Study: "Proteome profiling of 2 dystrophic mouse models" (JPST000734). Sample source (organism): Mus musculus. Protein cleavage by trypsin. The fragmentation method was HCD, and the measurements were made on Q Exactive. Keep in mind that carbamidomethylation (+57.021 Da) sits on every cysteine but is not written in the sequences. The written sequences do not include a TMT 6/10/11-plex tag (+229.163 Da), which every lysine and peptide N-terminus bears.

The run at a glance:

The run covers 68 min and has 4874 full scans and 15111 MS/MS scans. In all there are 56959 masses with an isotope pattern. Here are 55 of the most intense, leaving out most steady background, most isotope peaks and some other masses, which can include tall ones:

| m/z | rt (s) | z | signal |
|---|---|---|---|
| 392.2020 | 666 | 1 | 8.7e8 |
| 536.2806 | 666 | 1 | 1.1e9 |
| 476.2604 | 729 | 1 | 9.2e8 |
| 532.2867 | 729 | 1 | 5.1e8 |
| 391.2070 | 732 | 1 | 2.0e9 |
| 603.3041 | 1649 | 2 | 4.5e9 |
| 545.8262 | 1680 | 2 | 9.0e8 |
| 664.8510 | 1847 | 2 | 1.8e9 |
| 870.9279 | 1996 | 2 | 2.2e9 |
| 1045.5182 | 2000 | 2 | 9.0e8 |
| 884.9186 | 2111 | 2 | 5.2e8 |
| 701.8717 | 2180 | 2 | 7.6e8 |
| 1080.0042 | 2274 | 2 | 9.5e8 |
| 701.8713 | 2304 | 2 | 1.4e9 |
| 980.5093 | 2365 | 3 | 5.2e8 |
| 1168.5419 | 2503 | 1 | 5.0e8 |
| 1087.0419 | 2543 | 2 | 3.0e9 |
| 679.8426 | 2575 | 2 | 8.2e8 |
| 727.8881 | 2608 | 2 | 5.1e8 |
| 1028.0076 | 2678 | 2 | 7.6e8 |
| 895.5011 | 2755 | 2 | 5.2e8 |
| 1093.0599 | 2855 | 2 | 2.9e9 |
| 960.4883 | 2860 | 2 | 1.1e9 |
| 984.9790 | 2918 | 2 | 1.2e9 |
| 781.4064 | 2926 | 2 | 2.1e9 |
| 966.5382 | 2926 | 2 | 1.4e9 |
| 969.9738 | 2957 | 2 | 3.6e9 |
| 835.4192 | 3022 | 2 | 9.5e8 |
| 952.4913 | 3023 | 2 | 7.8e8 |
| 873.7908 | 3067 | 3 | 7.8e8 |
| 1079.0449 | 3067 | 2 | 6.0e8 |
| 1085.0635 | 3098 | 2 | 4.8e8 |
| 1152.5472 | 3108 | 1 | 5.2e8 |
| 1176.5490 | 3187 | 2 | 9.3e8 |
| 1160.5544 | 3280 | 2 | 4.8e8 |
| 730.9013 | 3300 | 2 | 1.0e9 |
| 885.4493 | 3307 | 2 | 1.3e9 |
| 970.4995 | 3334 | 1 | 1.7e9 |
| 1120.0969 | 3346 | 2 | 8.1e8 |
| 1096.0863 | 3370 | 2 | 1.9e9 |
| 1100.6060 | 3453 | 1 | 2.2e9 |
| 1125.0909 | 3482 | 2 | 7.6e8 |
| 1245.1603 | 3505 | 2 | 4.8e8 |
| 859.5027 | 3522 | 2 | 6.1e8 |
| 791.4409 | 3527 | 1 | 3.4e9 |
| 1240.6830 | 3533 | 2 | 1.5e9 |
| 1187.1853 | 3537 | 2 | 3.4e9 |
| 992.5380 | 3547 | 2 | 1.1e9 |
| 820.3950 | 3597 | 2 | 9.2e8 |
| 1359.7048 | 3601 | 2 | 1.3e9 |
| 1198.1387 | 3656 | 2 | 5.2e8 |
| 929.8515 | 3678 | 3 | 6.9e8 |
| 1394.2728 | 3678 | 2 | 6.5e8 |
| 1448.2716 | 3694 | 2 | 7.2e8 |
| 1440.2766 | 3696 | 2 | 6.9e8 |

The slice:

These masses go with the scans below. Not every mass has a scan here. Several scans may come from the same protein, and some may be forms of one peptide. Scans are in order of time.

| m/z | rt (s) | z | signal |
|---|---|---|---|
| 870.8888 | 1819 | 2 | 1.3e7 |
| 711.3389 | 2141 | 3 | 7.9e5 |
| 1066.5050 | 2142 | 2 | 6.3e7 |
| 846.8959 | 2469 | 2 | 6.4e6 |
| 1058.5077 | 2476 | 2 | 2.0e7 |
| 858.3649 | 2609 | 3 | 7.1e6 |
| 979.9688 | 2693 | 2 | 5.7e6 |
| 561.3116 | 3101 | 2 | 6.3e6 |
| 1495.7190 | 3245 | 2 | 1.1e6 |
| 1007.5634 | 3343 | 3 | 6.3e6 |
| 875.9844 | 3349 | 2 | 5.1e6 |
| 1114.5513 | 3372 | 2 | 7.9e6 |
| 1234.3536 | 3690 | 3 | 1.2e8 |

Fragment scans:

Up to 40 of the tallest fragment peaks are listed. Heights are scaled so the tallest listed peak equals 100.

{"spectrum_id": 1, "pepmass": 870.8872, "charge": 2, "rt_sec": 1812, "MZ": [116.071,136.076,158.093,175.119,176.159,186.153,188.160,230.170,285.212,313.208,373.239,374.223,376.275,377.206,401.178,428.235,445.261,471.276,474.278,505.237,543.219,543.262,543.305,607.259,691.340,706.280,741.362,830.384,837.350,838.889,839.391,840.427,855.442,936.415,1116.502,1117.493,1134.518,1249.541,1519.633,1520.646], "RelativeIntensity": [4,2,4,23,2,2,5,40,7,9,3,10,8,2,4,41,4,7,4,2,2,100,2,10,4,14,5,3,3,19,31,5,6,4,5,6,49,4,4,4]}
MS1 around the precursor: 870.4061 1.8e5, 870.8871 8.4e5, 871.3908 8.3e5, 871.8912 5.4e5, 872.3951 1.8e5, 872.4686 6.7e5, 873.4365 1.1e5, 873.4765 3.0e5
Annotated peaks: 175.119 is y1, 505.237 is y4, 837.350 is y6, 936.415 is y7, 1134.518 is y9, 1249.541 is y10, 377.206 is b1, 607.259 is b3, 158.093 is y1-NH3, 401.178 is y3-NH3, 706.280 is y5-NH3, 1116.502 is y9-H2O, 1117.493 is y9-NH3, 428.235 is b2-CH4SO, 543.262 is b3-CH4SO, 741.362 is b5-CH4SO, 840.427 is b6-CH4SO, 838.889 is p-CH4SO^2, 230.170 is intact tag, 839.391 is p-CH4SO^2 13C
Sequence: M(ox)DDPTVNW(diox)SNER
Reliability: 85%
Protein: Eukaryotic peptide chain release factor GTP-binding subunit ERF3A (Gspt1, Q8R050)

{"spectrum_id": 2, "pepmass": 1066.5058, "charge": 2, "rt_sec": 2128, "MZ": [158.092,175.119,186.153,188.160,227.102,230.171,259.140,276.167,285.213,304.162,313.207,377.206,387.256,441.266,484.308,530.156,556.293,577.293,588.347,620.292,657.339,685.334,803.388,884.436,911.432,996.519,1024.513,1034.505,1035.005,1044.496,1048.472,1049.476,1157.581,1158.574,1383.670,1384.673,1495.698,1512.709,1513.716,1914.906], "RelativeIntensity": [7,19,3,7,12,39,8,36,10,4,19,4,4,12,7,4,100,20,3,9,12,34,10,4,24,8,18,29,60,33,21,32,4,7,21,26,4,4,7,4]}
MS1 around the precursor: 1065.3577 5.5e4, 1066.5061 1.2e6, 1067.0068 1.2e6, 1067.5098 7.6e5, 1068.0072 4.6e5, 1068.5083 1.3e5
Annotated peaks: 175.119 is y1, 276.167 is y2, 577.293 is y5, 803.388 is y7, 1044.496 is y10, 1157.581 is y11, 1383.670 is y13, 1512.709 is y14, 377.206 is b1, 620.292 is b3, 158.092 is y1-NH3, 259.140 is y2-NH3, 1495.698 is y14-NH3, 441.266 is b2-CH4SO, 556.293 is b3-CH4SO, 685.334 is b4-CH4SO, 911.432 is b6-CH4SO, 1024.513 is b7-CH4SO, 1034.505 is p-CH4SO^2, 230.171 is intact tag, 1035.005 is p-CH4SO^2 13C, 1384.673 is y13 13C
Sequence: M(ox)QDEPELPGSPEATETR
Reliability: 99%
Protein: Junctional sarcoplasmic reticulum protein 1 (Jsrp1, Q3MI48)

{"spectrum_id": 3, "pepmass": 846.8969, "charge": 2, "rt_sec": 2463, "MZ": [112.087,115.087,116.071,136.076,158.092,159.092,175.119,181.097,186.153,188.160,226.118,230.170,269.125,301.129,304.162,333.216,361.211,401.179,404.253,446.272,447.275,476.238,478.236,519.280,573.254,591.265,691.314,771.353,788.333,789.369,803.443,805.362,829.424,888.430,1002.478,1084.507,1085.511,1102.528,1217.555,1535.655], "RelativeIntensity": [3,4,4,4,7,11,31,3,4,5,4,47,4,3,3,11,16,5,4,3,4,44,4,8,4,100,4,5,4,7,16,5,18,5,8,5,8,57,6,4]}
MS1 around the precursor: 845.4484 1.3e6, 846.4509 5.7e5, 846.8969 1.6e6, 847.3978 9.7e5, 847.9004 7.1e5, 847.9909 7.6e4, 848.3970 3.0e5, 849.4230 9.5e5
Annotated peaks: 175.119 is y1, 304.162 is y2, 691.314 is y5, 805.362 is y6, 1102.528 is y9, 1217.555 is y10, 361.211 is b1, 476.238 is b2, 591.265 is b3, 789.369 is b5, 888.430 is b6, 1002.478 is b7, 158.092 is y1-NH3, 401.179 is y3-NH3, 788.333 is y6-NH3, 1085.511 is y9-NH3, 573.254 is b3-H2O, 771.353 is b5-H2O, 333.216 is a1, 301.129 is NW internal, 112.087 is Imm-R-NH3, 159.092 is Imm-W, 230.170 is intact tag
Sequence: MDDPTVNWSNER
Reliability: 99%
Protein: Eukaryotic peptide chain release factor GTP-binding subunit ERF3A (Gspt1, Q8R050)

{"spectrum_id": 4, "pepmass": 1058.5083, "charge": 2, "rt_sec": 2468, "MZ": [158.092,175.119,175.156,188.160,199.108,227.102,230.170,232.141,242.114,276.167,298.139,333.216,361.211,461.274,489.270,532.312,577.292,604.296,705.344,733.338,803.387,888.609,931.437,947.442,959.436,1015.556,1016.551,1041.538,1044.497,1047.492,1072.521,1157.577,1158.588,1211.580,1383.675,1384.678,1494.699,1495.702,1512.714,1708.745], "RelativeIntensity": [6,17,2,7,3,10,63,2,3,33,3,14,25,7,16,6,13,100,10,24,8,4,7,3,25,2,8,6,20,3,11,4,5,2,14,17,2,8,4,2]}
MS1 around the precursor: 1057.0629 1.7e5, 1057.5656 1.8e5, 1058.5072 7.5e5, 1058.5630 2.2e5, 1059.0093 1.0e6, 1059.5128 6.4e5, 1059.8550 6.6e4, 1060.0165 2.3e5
Compared with scan 2, this peptide measures about 15.99 Da lighter. The peaks in common include that scan's y1, y2, y5, y7, y10, y11, y13 and y14. Shifted by that mass: scan 2's b1 to 361.211, b3 to 604.296.
Annotated peaks: 175.119 is y1, 276.167 is y2, 577.292 is y5, 803.387 is y7, 947.442 is y9, 1044.497 is y10, 1157.577 is y11, 1383.675 is y13, 1512.714 is y14, 361.211 is b1, 489.270 is b2, 604.296 is b3, 733.338 is b4, 959.436 is b6, 1072.521 is b7, 158.092 is y1-NH3, 1494.699 is y14-H2O, 1495.702 is y14-NH3, 333.216 is a1, 461.274 is a2, 705.344 is a4, 931.437 is a6, 199.108 is EP-CO internal, 227.102 is EP internal, 242.114 is PGS internal, 298.139 is PEA internal, 230.170 is intact tag, 1158.588 is y11 13C, 1384.678 is y13 13C
Sequence: MQDEPELPGSPEATETR
Reliability: 99%
Protein: Junctional sarcoplasmic reticulum protein 1 (Jsrp1, Q3MI48)

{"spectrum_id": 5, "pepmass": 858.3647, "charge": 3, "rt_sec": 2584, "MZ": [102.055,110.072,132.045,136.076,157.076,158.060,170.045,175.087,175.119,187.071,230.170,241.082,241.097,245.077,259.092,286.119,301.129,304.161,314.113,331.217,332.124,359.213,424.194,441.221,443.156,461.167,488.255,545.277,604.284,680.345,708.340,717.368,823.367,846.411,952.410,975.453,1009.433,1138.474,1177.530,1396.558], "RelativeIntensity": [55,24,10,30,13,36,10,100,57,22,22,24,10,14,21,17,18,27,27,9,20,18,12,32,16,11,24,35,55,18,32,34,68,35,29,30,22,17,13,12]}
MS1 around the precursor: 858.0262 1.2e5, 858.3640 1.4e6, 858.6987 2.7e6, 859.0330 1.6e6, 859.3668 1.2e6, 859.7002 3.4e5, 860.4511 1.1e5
Annotated peaks: 175.119 is y1, 304.161 is y2, 441.221 is y3, 604.284 is y4, 717.368 is y5, 846.411 is y6, 975.453 is y7, 1177.530 is y8, 359.213 is b1, 488.255 is b2, 545.277 is b3, 708.340 is b4, 823.367 is b5, 952.410 is b6, 1009.433 is b7, 1138.474 is b8, 1396.558 is b10, 424.194 is y3-NH3, 331.217 is a1, 680.345 is a4, 187.071 is EG internal, 241.082 is EE-H2O internal, 245.077 is DE internal, 259.092 is EE internal, 301.129 is YH internal, 314.113 is EW(ox)-H2O internal, 332.124 is EW(ox) internal, 443.156 is EEW(ox)-H2O internal, 461.167 is EEW(ox) internal, 102.055 is Imm-E, 110.072 is Imm-H, 136.076 is Imm-Y, 230.170 is intact tag
Sequence: EEGYDEGEEEW(ox)EEIYHER
Reliability: 90%
Protein: Titin (Ttn, A2ASS6)

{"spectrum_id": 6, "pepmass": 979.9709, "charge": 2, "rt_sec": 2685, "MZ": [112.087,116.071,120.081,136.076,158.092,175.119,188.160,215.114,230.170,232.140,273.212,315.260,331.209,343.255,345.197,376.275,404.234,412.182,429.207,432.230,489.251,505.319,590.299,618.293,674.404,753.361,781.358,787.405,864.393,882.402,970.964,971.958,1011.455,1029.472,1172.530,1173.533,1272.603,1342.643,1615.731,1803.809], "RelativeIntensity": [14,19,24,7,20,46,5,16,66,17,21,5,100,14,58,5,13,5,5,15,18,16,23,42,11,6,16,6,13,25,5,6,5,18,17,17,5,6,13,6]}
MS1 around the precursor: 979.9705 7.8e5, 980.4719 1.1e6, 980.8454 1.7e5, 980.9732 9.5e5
Annotated peaks: 175.119 is y1, 232.140 is y2, 331.209 is y3, 787.405 is y7, 345.197 is b1, 432.230 is b2, 489.251 is b3, 618.293 is b4, 781.358 is b5, 882.402 is b6, 1029.472 is b7, 1172.530 is b8, 158.092 is y1-NH3, 215.114 is y2-NH3, 429.207 is y4-NH3, 864.393 is b6-H2O, 1011.455 is b7-H2O, 404.234 is a2, 590.299 is a4, 753.361 is a5, 970.964 is p-H2O^2, 112.087 is Imm-R-NH3, 120.081 is Imm-F, 136.076 is Imm-Y, 230.170 is intact tag, 1173.533 is b8 13C
Sequence: DSGEYTFE(me)VQNDVGR
Reliability: 90%
Protein: Titin (Ttn, A2ASS6)

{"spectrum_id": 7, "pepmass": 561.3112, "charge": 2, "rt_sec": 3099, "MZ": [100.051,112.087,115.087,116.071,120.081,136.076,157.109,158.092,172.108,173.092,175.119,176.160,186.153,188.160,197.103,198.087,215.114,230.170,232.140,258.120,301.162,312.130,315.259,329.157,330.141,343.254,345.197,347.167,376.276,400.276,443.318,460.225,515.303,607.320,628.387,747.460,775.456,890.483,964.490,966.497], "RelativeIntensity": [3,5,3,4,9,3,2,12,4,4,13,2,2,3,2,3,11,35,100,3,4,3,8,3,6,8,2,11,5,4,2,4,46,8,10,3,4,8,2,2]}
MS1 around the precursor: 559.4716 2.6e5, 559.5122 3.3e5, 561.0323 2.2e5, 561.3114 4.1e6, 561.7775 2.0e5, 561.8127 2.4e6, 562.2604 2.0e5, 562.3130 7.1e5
Annotated peaks: 175.119 is y1, 232.140 is y2, 347.167 is y3, 607.320 is y5, 343.254 is b1, 400.276 is b2, 515.303 is b3, 628.387 is b4, 775.456 is b5, 890.483 is b6, 157.109 is y1-H2O, 158.092 is y1-NH3, 215.114 is y2-NH3, 329.157 is y3-H2O, 330.141 is y3-NH3, 315.259 is a1, 747.460 is a5, 112.087 is Imm-R-NH3, 120.081 is Imm-F, 230.170 is intact tag
Sequence: IGDLFN(deam)GR
Reliability: 99%
Protein: SRSF protein kinase 1 (Srpk1, O70551) (or a close relative)

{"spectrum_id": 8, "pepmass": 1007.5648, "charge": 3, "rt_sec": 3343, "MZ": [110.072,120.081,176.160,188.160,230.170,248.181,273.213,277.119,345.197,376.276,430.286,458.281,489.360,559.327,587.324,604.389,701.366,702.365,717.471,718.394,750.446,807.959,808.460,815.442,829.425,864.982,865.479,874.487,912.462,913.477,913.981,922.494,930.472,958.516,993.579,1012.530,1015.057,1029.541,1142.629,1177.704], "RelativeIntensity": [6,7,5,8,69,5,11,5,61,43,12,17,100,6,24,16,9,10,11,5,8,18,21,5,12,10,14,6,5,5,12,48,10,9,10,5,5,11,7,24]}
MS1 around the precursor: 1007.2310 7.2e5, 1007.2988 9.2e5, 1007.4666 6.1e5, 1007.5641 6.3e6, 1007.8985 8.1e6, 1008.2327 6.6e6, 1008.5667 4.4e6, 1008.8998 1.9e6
Annotated peaks: 376.276 is y1, 489.360 is y2, 604.389 is y3, 717.471 is y4, 993.579 is y6, 1177.704 is y8, 345.197 is b1, 458.281 is b2, 587.324 is b3, 701.366 is b4, 829.425 is b5, 930.472 is b6, 1029.541 is b7, 1142.629 is b8, 750.446 is b9^2, 807.959 is b10^2, 864.982 is b11^2, 922.494 is b12^2, 912.462 is b6-H2O, 913.981 is b12-NH3^2, 430.286 is a2, 559.327 is a3, 277.119 is FE internal, 702.365 is KDND internal, 120.081 is Imm-F, 230.170 is intact tag, 808.460 is b10^2 13C, 865.479 is b11^2 13C
Sequence: DIENQTVLKDNDAIFEIDIK
Reliability: 99%
Protein: Titin (Ttn, A2ASS6)

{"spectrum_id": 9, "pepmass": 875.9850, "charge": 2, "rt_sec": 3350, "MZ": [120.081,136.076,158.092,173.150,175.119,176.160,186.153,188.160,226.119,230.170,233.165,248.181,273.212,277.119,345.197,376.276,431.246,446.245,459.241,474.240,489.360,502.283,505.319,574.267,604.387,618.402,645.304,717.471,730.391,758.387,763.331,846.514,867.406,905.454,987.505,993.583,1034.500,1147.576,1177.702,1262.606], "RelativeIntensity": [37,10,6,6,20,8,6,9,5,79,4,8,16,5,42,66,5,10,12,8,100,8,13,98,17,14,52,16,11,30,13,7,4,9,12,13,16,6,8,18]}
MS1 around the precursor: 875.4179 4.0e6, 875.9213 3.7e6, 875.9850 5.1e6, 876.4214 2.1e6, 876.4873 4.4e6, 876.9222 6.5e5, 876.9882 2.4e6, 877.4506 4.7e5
Compared with scan 8, the neutral mass is about 1269.72 Da lighter. Recurring here: scan 8's b1, y1, y2, y3, y4, y6 and y8.
Annotated peaks: 376.276 is y1, 489.360 is y2, 604.387 is y3, 717.471 is y4, 846.514 is y5, 993.583 is y6, 1177.702 is y8, 345.197 is b1, 459.241 is b2, 574.267 is b3, 645.304 is b4, 758.387 is b5, 905.454 is b6, 1034.500 is b7, 1147.576 is b8, 1262.606 is b9, 431.246 is a2, 730.391 is a5, 277.119 is FE internal, 120.081 is Imm-F, 230.170 is intact tag
Sequence: DNDAIFEIDIK
Reliability: 99%
Protein: Titin (Ttn, A2ASS6)

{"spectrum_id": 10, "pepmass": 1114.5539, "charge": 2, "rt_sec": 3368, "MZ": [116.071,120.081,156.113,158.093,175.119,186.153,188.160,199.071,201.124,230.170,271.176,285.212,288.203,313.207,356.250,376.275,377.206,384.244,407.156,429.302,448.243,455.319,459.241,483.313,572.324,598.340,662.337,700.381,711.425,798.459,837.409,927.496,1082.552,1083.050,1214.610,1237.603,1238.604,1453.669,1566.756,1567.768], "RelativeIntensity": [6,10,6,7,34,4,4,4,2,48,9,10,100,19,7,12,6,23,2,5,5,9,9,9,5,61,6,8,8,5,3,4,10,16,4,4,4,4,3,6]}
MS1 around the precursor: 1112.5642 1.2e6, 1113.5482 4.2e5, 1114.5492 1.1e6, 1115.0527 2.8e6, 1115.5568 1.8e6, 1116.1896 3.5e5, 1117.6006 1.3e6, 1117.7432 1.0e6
Annotated peaks: 175.119 is y1, 288.203 is y2, 837.409 is y7, 1237.603 is y11, 1453.669 is y13, 1566.756 is y14, 377.206 is b1, 448.243 is b2, 662.337 is b4, 158.093 is y1-NH3, 271.176 is y2-NH3, 384.244 is b2-CH4SO, 483.313 is b3-CH4SO, 598.340 is b4-CH4SO, 711.425 is b5-CH4SO, 798.459 is b6-CH4SO, 927.496 is b7-CH4SO, 1214.610 is b10-CH4SO, 1082.552 is p-CH4SO^2, 407.156 is SGFD internal, 120.081 is Imm-F, 230.170 is intact tag, 1083.050 is p-CH4SO^2 13C, 1238.604 is y11 13C
Sequence: M(ox)AVDISESEAIE(me)SGFDIR
Reliability: 30%
Alternatives: M(ox)AVDISESEAIESGFD(me)IR (5%)
Protein: Titin (Ttn, A2ASS6), if the peptide is right

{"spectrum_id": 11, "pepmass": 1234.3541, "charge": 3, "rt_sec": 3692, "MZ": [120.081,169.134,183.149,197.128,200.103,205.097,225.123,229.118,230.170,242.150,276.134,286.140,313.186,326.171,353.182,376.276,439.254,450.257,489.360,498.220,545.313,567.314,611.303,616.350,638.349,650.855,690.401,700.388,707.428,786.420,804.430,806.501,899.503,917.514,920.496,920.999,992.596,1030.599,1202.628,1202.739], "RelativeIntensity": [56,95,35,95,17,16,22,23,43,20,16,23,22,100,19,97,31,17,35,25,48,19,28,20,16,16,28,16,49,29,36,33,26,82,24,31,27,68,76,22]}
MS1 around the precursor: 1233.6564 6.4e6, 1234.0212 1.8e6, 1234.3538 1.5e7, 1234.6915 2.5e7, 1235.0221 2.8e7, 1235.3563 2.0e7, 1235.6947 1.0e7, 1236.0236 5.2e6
Annotated peaks: 376.276 is y1, 489.360 is y2, 707.428 is y3, 806.501 is y4, 992.596 is y6, 1202.739 is y8, 545.313 is b3, 616.350 is b4, 804.430 is b6, 917.514 is b7, 1030.599 is b8, 690.401 is y3-NH3, 786.420 is b6-H2O, 899.503 is b7-H2O, 169.134 is PV-CO internal, 197.128 is PV internal, 200.103 is QA internal, 205.097 is GF internal, 229.118 is VE internal, 242.150 is LQ internal, 276.134 is FQ internal, 286.140 is IGD internal, 313.186 is LQA internal, 326.171 is PVE internal, 439.254 is PVEL internal, 567.314 is PVELQ internal, 638.349 is PVELQA internal, 120.081 is Imm-F, 230.170 is intact tag
Sequence: LSDASTLIGDPVELQAVVEGFQPISVVW(diox)LK
Reliability: 40%
Protein: Titin (Ttn, A2ASS6), if the peptide is right

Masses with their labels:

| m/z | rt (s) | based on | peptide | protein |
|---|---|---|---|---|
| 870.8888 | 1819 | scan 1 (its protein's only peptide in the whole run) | M(ox)DDPTVNW(diox)SNER | Gspt1 (rests on one peptide) |
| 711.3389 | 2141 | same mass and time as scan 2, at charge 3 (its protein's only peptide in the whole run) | M(ox)QDEPELPGSPEATETR | Jsrp1 (rests on one peptide) |
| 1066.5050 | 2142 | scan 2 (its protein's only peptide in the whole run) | M(ox)QDEPELPGSPEATETR | Jsrp1 (rests on one peptide) |
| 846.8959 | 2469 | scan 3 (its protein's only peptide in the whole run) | MDDPTVNWSNER | Gspt1 (rests on one peptide) |
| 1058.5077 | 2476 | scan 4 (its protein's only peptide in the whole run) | MQDEPELPGSPEATETR | Jsrp1 (rests on one peptide) |
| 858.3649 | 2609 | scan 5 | EEGYDEGEEEW(ox)EEIYHER | Ttn |
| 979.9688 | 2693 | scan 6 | DSGEYTFE(me)VQNDVGR | Ttn |
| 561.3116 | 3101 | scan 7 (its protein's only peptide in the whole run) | IGDLFN(deam)GR | Srpk1 (or a close relative) (rests on one peptide) |
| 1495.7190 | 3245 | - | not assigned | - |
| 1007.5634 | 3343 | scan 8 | DIENQTVLKDNDAIFEIDIK | Ttn |
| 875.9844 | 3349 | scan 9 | DNDAIFEIDIK | Ttn |
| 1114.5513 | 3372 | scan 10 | M(ox)AVDISESEAIE(me)SGFDIR (only a guess) | Ttn, if the peptide is right |
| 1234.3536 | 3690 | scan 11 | LSDASTLIGDPVELQAVVEGFQPISVVW(diox)LK (only a guess) | Ttn, if the peptide is right |

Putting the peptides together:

- Scans 5, 6, 8 and 9: 4 peptides of Titin (Ttn, A2ASS6). These scans cover residues 5533-5547, 9549-9568 and 10017-10034 of its 35213 residues. Scans 10 and 11 may belong here too.